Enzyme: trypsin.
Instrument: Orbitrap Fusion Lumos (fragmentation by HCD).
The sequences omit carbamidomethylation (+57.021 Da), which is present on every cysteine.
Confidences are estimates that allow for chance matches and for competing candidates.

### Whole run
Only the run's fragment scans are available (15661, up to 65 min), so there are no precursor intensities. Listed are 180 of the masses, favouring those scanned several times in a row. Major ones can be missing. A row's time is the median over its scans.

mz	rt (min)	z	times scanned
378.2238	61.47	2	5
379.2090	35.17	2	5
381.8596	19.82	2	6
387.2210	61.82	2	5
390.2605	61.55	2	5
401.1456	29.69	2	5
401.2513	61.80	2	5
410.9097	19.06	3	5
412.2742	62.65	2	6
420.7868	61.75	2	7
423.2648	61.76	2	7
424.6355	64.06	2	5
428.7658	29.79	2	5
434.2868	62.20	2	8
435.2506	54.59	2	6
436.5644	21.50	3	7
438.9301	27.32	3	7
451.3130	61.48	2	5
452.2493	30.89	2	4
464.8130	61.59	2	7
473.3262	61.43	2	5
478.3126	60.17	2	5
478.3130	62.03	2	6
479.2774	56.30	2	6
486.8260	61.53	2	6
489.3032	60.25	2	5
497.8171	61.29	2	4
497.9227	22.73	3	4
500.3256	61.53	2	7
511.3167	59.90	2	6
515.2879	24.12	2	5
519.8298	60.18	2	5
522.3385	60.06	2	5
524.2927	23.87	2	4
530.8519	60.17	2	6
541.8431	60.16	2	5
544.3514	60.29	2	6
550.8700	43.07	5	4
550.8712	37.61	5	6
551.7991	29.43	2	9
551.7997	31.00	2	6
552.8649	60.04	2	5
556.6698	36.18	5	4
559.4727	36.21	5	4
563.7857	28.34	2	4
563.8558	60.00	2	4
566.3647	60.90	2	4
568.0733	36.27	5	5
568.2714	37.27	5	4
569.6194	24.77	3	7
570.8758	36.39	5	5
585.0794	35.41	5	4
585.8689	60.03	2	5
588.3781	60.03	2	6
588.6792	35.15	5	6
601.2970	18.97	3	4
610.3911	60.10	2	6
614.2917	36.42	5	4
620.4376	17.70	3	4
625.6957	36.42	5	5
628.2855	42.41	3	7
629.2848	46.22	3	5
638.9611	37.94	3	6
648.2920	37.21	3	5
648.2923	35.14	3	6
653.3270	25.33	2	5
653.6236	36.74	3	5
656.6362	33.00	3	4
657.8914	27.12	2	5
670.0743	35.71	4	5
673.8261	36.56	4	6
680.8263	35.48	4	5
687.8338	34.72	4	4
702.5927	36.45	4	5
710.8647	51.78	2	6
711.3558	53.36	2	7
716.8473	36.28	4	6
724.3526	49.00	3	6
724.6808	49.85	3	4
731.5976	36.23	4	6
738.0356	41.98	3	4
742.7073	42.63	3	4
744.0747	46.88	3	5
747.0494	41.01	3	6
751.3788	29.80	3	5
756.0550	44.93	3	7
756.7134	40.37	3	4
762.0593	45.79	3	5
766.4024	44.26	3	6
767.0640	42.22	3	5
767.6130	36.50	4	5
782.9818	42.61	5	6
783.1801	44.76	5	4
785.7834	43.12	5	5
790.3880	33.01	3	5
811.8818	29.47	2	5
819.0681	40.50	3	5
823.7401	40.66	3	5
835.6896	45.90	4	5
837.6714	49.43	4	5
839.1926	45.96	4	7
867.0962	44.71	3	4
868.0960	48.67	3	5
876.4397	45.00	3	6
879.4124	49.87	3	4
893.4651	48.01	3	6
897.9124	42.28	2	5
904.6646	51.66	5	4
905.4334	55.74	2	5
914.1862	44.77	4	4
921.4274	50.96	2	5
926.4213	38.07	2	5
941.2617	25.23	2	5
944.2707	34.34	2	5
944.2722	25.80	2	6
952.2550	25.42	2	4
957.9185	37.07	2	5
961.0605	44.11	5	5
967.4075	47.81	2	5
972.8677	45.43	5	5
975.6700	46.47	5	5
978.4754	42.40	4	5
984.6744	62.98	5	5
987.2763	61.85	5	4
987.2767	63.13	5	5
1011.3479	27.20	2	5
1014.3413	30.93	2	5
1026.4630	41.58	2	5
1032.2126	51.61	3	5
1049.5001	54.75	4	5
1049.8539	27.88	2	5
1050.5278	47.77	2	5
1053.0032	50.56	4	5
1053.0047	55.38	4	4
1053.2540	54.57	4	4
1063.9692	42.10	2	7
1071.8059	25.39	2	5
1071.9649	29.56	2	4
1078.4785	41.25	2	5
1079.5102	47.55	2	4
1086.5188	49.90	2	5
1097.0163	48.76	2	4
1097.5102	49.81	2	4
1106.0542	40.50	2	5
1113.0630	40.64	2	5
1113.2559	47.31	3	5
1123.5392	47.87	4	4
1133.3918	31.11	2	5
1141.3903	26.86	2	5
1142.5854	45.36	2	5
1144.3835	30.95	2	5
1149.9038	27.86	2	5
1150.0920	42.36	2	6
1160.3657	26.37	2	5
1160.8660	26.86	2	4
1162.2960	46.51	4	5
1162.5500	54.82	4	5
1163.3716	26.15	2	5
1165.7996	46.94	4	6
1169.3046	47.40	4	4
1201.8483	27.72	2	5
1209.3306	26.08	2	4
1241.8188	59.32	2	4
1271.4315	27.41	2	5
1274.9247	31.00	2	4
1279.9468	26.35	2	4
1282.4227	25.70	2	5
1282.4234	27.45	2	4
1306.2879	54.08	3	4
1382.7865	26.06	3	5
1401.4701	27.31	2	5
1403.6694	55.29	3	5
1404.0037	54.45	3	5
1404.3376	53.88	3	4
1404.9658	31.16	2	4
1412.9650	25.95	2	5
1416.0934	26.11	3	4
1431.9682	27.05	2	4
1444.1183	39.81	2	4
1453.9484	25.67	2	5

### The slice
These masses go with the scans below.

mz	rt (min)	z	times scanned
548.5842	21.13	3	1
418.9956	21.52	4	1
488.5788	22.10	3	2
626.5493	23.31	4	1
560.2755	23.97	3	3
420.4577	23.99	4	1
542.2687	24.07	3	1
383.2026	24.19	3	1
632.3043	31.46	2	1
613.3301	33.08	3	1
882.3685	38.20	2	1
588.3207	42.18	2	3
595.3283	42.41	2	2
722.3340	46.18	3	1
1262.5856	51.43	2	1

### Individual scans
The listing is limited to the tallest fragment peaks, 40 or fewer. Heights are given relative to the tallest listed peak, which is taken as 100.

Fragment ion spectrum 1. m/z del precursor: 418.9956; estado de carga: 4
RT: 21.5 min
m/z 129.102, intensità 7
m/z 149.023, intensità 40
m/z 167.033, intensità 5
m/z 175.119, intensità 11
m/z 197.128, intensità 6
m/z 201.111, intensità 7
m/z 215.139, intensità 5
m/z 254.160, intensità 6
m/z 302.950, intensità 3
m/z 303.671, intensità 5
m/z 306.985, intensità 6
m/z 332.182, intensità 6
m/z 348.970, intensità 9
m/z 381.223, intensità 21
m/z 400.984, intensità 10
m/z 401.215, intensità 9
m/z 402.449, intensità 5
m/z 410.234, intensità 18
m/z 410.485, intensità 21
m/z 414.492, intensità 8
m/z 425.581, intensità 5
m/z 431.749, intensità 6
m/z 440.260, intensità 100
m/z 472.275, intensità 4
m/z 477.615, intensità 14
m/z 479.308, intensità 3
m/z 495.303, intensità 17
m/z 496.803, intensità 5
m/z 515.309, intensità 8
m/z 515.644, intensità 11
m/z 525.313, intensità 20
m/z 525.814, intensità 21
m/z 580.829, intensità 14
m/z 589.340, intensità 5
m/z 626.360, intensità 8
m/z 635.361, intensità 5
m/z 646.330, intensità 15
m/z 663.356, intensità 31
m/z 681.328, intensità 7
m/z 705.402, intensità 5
Match: ELRPQGLPRPKPER
Match probability: 99%
Annotation:
| m/z | ion |
|---|---|
| 175.119 | y1 |
| 201.111 | y3^2 |
| 215.139 | a2 |
| 254.160 | internal RP |
| 303.671 | b5-18^2 |
| 332.182 | b6-18^2 |
| 381.223 | b3-18 |
| 401.215 | y3 |
| 414.492 | prec-18^4 |
| 425.581 | y11^3 |
| 431.749 | y7-17^2 |
| 440.260 | y7^2 |
| 477.615 | y12^3 |
| 479.308 | internal PRPK |
| 495.303 | internal LRPQ |
| 496.803 | y8^2 |
| 515.309 | y13^3 |
| 515.644 | y13^3 13C |
| 525.313 | y9^2 |
| 525.814 | y9^2 13C |
| 580.829 | y10-17^2 |
| 589.340 | y10^2 |
| 626.360 | y5 |
| 663.356 | b6-18 |
| 705.402 | internal PRPKPE |

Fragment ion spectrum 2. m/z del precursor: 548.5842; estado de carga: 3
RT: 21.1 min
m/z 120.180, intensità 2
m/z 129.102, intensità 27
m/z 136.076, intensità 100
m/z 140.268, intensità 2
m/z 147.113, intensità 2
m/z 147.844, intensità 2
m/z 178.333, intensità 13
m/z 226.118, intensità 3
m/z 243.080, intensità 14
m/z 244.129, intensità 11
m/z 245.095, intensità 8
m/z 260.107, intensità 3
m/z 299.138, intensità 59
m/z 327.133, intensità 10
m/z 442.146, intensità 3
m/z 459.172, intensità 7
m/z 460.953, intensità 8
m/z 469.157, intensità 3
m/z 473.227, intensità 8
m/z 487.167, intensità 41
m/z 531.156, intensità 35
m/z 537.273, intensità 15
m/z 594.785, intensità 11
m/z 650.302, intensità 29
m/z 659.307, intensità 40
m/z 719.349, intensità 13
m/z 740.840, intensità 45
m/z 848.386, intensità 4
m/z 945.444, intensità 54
Match: YYEDKPEGGACAGVK
Match probability: 99%
Annotation:
| m/z | ion |
|---|---|
| 129.102 | y1-18 |
| 136.076 | imm(Y) |
| 147.113 | y1 |
| 244.129 | internal DK |
| 299.138 | a2 |
| 327.133 | b2 |
| 473.227 | y10^2 |
| 537.273 | y11^2 |
| 594.785 | y12^2 |
| 650.302 | y13-18^2 |
| 659.307 | y13^2 |
| 719.349 | y8 |
| 740.840 | y14^2 |
| 848.386 | y9 |
| 945.444 | y10 |

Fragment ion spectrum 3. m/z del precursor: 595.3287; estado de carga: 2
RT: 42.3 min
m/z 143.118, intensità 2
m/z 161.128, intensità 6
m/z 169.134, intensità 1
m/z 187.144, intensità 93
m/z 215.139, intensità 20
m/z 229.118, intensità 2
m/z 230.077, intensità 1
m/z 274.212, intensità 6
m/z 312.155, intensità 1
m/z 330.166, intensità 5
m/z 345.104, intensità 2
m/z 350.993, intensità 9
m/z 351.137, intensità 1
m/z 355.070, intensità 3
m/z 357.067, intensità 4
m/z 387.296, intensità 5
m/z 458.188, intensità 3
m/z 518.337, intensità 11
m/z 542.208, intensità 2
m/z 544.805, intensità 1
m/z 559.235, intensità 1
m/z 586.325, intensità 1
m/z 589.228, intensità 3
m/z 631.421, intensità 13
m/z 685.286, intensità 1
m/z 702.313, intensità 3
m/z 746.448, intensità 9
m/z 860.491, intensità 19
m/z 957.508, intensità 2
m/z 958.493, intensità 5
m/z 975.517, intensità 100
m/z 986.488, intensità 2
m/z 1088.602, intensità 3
Match: unassigned

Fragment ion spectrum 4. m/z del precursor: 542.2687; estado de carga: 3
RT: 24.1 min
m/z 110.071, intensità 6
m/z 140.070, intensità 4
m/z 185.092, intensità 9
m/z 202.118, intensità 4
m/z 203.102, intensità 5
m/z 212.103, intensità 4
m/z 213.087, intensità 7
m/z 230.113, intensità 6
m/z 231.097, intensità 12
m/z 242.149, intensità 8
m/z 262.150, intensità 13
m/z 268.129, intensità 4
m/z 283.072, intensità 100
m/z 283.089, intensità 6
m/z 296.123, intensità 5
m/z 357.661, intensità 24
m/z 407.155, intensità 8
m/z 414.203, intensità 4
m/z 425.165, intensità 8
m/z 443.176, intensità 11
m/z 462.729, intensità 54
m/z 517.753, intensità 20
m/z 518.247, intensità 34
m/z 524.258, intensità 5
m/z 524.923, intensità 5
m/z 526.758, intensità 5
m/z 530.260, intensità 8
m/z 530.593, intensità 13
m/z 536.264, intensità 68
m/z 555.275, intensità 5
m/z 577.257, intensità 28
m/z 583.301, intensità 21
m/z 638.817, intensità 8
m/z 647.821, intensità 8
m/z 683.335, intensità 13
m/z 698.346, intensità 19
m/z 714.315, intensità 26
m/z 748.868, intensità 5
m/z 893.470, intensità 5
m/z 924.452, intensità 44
Match: QTTELQPLHGEESR
Match probability: 99%
Annotation:
| m/z | ion |
|---|---|
| 110.071 | imm(H) |
| 185.092 | internal TT-18 |
| 202.118 | a2 |
| 203.102 | internal TT |
| 212.103 | b2-18 |
| 213.087 | b2-17 |
| 230.113 | b2 |
| 231.097 | internal TE |
| 242.149 | internal LQ |
| 262.150 | y2 |
| 357.661 | y6^2 |
| 414.203 | y7^2 |
| 443.176 | b4-17 |
| 462.729 | y8^2 |
| 517.753 | y9-18^2 |
| 518.247 | y9-17^2 |
| 526.758 | y9^2 |
| 536.264 | prec-18^3 |
| 555.275 | b5-18 |
| 577.257 | y5 |
| 583.301 | y10^2 |
| 638.817 | y11-18^2 |
| 647.821 | y11^2 |
| 683.335 | b6-18 |
| 698.346 | y12^2 |
| 714.315 | y6 |
| 748.868 | y13^2 |
| 893.470 | b8-18 |
| 924.452 | y8 |

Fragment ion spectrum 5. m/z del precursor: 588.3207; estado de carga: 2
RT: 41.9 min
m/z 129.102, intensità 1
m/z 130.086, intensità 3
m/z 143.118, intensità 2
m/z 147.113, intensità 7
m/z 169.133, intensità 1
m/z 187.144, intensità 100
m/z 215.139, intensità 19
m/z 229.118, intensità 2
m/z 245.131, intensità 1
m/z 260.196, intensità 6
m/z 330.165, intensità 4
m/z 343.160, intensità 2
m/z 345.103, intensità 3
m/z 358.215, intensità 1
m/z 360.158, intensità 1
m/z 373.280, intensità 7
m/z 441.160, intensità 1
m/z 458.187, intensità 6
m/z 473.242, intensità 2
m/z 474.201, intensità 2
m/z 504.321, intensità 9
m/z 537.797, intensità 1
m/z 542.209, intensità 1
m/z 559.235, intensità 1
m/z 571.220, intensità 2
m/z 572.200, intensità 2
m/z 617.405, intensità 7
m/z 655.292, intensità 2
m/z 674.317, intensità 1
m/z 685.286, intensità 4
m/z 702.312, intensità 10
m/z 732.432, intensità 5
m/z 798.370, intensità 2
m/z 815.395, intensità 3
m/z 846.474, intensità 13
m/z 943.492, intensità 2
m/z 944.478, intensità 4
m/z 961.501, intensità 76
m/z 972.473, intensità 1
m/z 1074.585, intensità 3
Match: TLDNDIMLIK
Match probability: 99%
Annotation:
| m/z | ion |
|---|---|
| 129.102 | y1-18 |
| 130.086 | y1-17 |
| 147.113 | y1 |
| 187.144 | a2 |
| 215.139 | b2 |
| 229.118 | internal LD |
| 245.131 | internal IM |
| 260.196 | y2 |
| 330.165 | b3 |
| 343.160 | internal LDN |
| 345.103 | internal DND |
| 358.215 | internal IML |
| 360.158 | internal DIM |
| 373.280 | y3 |
| 458.187 | internal LDND |
| 473.242 | internal DIML |
| 474.201 | internal NDIM |
| 504.321 | y4 |
| 537.797 | y9^2 |
| 542.209 | b5-17 |
| 559.235 | b5 |
| 617.405 | y5 |
| 655.292 | b6-17 |
| 732.432 | y6 |
| 846.474 | y7 |
| 943.492 | y8-18 |
| 944.478 | y8-17 |
| 961.501 | y8 |
| 1074.585 | y9 |

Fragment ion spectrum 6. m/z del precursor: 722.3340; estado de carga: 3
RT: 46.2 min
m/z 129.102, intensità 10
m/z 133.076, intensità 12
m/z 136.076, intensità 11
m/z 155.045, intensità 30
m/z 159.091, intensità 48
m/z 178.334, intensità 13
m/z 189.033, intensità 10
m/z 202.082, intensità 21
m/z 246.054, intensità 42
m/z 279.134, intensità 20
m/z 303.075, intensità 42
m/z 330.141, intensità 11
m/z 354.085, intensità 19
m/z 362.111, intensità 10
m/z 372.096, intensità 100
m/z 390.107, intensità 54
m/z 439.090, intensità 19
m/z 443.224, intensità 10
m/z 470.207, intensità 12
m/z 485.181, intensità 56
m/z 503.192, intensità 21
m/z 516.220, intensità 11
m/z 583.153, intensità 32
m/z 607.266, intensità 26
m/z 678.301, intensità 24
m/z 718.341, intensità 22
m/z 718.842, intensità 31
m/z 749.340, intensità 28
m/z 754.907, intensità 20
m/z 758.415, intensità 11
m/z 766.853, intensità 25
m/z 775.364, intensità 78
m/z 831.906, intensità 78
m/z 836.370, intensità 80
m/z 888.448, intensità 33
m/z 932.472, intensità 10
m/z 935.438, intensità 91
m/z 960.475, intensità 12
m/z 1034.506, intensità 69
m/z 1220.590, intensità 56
Match: CGGSLINDQWVVSAAHCYK
Match probability: 99%
Annotation:
| m/z | ion |
|---|---|
| 129.102 | y1-18 |
| 136.076 | imm(Y) |
| 159.091 | imm(W) |
| 202.082 | internal GGS |
| 362.111 | b4 |
| 470.207 | y3 |
| 607.266 | y4 |
| 678.301 | y5 |
| 749.340 | y6 |
| 836.370 | y7 |
| 935.438 | y8 |
| 1034.506 | y9 |
| 1220.590 | y10 |

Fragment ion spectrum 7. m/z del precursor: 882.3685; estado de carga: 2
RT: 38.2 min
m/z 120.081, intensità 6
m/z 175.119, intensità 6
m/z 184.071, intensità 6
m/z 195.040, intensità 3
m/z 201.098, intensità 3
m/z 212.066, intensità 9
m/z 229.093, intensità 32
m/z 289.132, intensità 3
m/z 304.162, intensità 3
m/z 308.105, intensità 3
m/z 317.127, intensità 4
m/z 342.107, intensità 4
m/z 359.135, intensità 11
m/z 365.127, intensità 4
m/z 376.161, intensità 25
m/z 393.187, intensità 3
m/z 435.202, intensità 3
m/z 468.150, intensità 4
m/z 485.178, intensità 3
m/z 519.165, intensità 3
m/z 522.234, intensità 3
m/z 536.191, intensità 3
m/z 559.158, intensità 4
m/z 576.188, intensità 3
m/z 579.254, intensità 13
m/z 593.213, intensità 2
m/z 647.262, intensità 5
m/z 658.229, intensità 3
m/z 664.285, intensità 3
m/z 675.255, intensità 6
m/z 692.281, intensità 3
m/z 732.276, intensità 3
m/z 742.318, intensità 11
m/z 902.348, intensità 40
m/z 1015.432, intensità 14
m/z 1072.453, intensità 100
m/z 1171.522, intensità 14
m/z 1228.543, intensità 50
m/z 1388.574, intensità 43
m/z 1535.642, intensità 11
Match: NNFCGVGICYGSMER
Match probability: 99%
Annotation:
| m/z | ion |
|---|---|
| 120.081 | imm(F) |
| 175.119 | y1 |
| 201.098 | a2 |
| 212.066 | b2-17 |
| 229.093 | b2 |
| 304.162 | y2 |
| 308.105 | internal FC |
| 317.127 | internal CGV |
| 359.135 | b3-17 |
| 365.127 | internal FCG |
| 376.161 | b3 |
| 435.202 | y3 |
| 519.165 | b4-17 |
| 522.234 | y4 |
| 536.191 | b4 |
| 576.188 | b5-17 |
| 579.254 | y5 |
| 593.213 | b5 |
| 664.285 | a6 |
| 675.255 | b6-17 |
| 692.281 | b6 |
| 732.276 | b7-17 |
| 742.318 | y6 |
| 902.348 | y7 |
| 1015.432 | y8 |
| 1072.453 | y9 |
| 1171.522 | y10 |
| 1228.543 | y11 |
| 1388.574 | y12 |
| 1535.642 | y13 |

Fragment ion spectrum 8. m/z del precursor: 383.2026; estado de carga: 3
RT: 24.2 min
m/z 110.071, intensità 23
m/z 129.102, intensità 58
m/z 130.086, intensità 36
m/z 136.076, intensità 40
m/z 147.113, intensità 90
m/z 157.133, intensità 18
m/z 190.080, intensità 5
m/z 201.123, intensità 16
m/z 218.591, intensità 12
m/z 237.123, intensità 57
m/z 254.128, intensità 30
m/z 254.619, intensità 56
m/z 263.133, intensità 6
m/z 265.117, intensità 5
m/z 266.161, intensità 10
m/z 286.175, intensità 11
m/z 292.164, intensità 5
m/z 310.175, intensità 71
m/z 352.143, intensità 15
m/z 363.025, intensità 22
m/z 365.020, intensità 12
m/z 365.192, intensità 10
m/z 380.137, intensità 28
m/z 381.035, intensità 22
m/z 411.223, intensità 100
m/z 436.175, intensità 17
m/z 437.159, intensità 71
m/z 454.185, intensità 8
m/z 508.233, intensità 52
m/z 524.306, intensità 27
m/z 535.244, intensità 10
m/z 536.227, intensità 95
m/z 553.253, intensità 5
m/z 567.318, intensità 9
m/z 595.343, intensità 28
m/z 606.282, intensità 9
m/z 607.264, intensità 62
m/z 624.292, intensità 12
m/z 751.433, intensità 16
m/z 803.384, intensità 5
Match: QMHGVAITYK
Match probability: 99%
Annotation:
| m/z | ion |
|---|---|
| 110.071 | imm(H) |
| 129.102 | y1-18 |
| 130.086 | y1-17 |
| 136.076 | imm(Y) |
| 147.113 | y1 |
| 190.080 | b3-18^2 |
| 218.591 | b4-18^2 |
| 237.123 | internal TY-28 |
| 265.117 | internal TY |
| 286.175 | internal AIT |
| 292.164 | y2-18 |
| 310.175 | y2 |
| 365.192 | internal HGVA |
| 380.137 | b3-17 |
| 411.223 | y3 |
| 436.175 | b4-18 |
| 437.159 | b4-17 |
| 454.185 | b4 |
| 524.306 | y4 |
| 535.244 | b5-18 |
| 536.227 | b5-17 |
| 553.253 | b5 |
| 595.343 | y5 |
| 606.282 | b6-18 |
| 607.264 | b6-17 |
| 624.292 | b6 |
| 751.433 | y7 |

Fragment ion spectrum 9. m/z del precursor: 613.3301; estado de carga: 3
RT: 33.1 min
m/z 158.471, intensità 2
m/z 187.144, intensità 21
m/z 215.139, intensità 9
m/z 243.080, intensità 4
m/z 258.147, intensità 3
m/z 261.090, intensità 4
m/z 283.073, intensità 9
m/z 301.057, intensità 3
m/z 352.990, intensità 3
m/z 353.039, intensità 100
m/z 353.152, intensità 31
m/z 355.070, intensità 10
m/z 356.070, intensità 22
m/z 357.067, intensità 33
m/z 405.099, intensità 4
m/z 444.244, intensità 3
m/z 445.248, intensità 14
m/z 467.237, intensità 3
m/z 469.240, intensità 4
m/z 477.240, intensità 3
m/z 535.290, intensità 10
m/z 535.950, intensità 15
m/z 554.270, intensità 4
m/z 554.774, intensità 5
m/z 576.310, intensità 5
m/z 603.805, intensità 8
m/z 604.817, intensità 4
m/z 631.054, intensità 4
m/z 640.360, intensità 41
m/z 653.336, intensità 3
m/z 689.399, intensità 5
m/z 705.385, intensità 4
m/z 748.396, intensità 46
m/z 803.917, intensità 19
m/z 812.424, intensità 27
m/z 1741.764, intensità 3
Match: TLQSEPLPERLEVNGR
Match probability: 90%
Annotation:
| m/z | ion |
|---|---|
| 187.144 | a2 |
| 215.139 | b2 |
| 445.248 | y4 |
| 535.290 | y9^2 |
| 576.310 | b10^2 |
| 640.360 | y11^2 |
| 748.396 | y13^2 |
| 803.917 | b14^2 |
| 812.424 | y14^2 |

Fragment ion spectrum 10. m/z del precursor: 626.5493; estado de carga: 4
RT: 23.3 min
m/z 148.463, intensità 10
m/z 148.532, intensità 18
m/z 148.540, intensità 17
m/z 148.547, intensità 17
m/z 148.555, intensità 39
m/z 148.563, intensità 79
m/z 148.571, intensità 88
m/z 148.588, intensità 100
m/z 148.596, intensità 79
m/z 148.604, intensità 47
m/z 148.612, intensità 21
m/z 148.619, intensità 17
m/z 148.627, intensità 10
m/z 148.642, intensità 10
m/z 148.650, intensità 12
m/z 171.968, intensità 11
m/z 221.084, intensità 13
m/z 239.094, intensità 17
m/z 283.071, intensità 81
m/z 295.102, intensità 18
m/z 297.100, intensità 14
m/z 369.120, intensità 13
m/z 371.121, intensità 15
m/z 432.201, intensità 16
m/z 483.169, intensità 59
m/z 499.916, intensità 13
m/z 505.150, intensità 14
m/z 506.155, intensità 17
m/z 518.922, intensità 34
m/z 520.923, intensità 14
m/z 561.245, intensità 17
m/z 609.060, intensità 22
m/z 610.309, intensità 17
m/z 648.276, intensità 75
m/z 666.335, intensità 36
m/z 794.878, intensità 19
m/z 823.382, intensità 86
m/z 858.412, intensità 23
Match: RPVSEPHRPMSGPCGPISEPCR
Match probability: 90%
Annotation:
| m/z | ion |
|---|---|
| 432.201 | y3 |
| 561.245 | y4 |
| 648.276 | y5 |
| 666.335 | b12^2 |
| 794.878 | b14^2 |
| 823.382 | b15^2 |
| 858.412 | y7 |

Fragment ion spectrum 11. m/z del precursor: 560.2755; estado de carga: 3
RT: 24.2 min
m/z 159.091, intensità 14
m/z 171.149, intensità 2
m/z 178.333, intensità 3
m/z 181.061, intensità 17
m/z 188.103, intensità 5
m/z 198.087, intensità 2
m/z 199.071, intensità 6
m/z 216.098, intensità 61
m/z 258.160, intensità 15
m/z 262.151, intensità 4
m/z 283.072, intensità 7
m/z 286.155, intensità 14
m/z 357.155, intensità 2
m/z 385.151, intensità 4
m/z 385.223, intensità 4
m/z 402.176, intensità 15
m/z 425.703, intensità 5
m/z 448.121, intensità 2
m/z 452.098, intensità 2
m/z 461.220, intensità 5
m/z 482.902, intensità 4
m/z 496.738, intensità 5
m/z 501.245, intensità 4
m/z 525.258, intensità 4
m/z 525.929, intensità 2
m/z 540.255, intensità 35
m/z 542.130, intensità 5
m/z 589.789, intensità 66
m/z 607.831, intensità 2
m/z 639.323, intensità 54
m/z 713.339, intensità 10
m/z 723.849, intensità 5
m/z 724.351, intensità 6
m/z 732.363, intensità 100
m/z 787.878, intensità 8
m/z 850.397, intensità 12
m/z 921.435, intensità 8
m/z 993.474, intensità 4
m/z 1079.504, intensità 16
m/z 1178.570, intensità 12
Match: SQWVVSAAHCYKSR
Match probability: 99%
Annotation:
| m/z | ion |
|---|---|
| 159.091 | imm(W) |
| 188.103 | a2 |
| 198.087 | b2-18 |
| 199.071 | b2-17 |
| 216.098 | b2 |
| 258.160 | internal WV-28 |
| 262.151 | y2 |
| 286.155 | internal WV |
| 385.151 | b3-17 |
| 385.223 | internal WVV |
| 402.176 | b3 |
| 425.703 | y6^2 |
| 461.220 | y7^2 |
| 496.738 | y8^2 |
| 501.245 | b4 |
| 540.255 | y9^2 |
| 589.789 | y10^2 |
| 639.323 | y11^2 |
| 713.339 | y5 |
| 723.849 | y12-17^2 |
| 724.351 | y12-17^2 13C |
| 732.363 | y12^2 |
| 787.878 | y13-17^2 |
| 850.397 | y6 |
| 921.435 | y7 |
| 1079.504 | y9 |
| 1178.570 | y10 |

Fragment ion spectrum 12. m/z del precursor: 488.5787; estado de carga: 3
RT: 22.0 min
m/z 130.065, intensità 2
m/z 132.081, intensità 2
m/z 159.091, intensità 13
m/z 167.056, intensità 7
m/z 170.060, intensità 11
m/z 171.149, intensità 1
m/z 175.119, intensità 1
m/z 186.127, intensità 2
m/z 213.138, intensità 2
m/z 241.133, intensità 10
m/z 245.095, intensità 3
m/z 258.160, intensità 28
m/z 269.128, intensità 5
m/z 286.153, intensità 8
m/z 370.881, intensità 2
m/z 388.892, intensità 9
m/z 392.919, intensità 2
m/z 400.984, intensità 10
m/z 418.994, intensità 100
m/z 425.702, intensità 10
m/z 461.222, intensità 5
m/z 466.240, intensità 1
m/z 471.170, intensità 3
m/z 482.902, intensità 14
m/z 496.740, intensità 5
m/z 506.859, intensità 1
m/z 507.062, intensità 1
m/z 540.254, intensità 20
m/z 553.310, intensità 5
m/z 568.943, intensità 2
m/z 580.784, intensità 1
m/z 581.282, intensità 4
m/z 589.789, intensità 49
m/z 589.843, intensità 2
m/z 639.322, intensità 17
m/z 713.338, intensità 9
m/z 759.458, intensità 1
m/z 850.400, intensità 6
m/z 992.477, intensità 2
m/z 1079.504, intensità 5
Relative to scan 11, this peptide measures about 215.09 Da lighter. The peaks in common include that scan's y6, y6^2, y7^2, y8^2, y9, y9^2, y10^2 and y11^2. Shifted by that mass: scan 11's b4 to 286.153 (b2 here).
Match: WVVSAAHCYKSR
Match probability: 99%
Annotation:
| m/z | ion |
|---|---|
| 159.091 | imm(W) |
| 175.119 | y1 |
| 258.160 | a2 |
| 286.153 | b2 |
| 425.702 | y6^2 |
| 461.222 | y7^2 |
| 482.902 | prec-17^3 |
| 496.740 | y8^2 |
| 540.254 | y9^2 |
| 553.310 | y4 |
| 580.784 | y10-18^2 |
| 581.282 | y10-17^2 |
| 589.789 | y10^2 |
| 639.322 | y11^2 |
| 713.338 | y5 |
| 850.400 | y6 |
| 992.477 | y8 |
| 1079.504 | y9 |

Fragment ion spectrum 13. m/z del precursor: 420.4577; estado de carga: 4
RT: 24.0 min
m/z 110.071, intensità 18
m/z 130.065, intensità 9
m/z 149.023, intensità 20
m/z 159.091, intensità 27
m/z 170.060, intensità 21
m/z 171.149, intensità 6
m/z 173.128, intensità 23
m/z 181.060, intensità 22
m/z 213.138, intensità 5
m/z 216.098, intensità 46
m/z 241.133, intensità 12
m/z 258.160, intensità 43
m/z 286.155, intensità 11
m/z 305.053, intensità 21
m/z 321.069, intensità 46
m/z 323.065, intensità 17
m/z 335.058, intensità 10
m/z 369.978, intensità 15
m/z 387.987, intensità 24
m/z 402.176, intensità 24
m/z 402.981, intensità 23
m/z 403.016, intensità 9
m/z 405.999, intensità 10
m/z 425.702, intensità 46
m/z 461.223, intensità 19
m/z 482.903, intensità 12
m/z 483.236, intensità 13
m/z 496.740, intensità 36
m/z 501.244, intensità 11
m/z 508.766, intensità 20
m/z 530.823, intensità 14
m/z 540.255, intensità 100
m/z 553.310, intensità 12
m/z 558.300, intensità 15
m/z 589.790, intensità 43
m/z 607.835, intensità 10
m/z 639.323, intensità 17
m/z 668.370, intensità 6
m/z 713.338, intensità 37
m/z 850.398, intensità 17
The same neutral mass as scan 11, at another charge and at about the same time. Shared peaks include scan 11's y5, y6, y6^2, y7^2, y8^2, y9^2, y10^2 and y11^2.
Match: SQWVVSAAHCYKSR
Match probability: 99%
Annotation:
| m/z | ion |
|---|---|
| 110.071 | imm(H) |
| 159.091 | imm(W) |
| 216.098 | b2 |
| 258.160 | internal WV-28 |
| 286.155 | internal WV |
| 402.176 | b3 |
| 425.702 | y6^2 |
| 461.223 | y7^2 |
| 483.236 | b4-18 |
| 496.740 | y8^2 |
| 501.244 | b4 |
| 540.255 | y9^2 |
| 553.310 | y4 |
| 589.790 | y10^2 |
| 639.323 | y11^2 |
| 713.338 | y5 |
| 850.398 | y6 |

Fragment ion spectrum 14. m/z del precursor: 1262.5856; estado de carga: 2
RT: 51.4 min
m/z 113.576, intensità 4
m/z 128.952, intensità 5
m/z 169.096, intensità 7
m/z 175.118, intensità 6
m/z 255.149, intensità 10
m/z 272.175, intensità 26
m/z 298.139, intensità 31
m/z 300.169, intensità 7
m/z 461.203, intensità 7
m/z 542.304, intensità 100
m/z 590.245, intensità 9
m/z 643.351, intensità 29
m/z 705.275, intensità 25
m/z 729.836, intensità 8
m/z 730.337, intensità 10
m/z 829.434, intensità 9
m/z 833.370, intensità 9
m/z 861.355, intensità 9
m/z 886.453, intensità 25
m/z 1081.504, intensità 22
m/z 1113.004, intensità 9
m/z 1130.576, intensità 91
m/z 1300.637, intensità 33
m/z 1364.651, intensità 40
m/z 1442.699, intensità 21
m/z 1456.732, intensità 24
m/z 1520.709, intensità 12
Match: WLPAEYEDGVSM[+15.9949]PFGWTPGVNR
Match probability: 90%
Annotation:
| m/z | ion |
|---|---|
| 169.096 | internal PA |
| 175.118 | y1 |
| 272.175 | a2 |
| 298.139 | internal PAE |
| 300.169 | b2 |
| 461.203 | internal PAEY |
| 542.304 | y5 |
| 590.245 | internal PAEYE |
| 643.351 | y6 |
| 705.275 | internal PAEYED |
| 829.434 | y7 |
| 886.453 | y8 |
| 1113.004 | y20^2 |
| 1130.576 | y10 |
| 1300.637 | y12-64 |
| 1364.651 | y12 |
| 1456.732 | y14-64 |
| 1520.709 | y14 |

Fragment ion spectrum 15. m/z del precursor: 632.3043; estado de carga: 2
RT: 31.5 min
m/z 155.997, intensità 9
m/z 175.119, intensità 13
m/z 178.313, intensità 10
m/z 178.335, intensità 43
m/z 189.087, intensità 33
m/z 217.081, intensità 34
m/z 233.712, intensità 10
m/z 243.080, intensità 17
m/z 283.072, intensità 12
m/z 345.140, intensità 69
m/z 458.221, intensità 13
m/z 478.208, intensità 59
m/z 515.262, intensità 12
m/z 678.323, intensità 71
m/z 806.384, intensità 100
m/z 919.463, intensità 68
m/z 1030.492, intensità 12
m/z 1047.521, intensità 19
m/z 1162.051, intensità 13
Match: SEQLQSLGMDR
Match probability: 99%
Annotation:
| m/z | ion |
|---|---|
| 175.119 | y1 |
| 189.087 | a2 |
| 217.081 | b2 |
| 345.140 | b3 |
| 458.221 | b4 |
| 478.208 | y4 |
| 515.262 | y9-18^2 |
| 678.323 | y6 |
| 806.384 | y7 |
| 919.463 | y8 |
| 1030.492 | y9-17 |
| 1047.521 | y9 |

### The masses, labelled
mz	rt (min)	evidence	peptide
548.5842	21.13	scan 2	YYEDKPEGGACAGVK
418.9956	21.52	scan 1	ELRPQGLPRPKPER
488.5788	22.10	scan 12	WVVSAAHCYKSR
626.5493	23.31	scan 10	RPVSEPHRPMSGPCGPISEPCR
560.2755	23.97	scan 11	SQWVVSAAHCYKSR
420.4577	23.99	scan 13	SQWVVSAAHCYKSR
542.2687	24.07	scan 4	QTTELQPLHGEESR
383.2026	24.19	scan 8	QMHGVAITYK
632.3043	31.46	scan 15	SEQLQSLGMDR
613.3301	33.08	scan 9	TLQSEPLPERLEVNGR
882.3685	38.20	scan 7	NNFCGVGICYGSMER
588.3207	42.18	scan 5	TLDNDIMLIK
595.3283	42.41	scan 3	unknown
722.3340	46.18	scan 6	CGGSLINDQWVVSAAHCYK
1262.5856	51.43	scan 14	WLPAEYEDGVSM[+15.9949]PFGWTPGVNR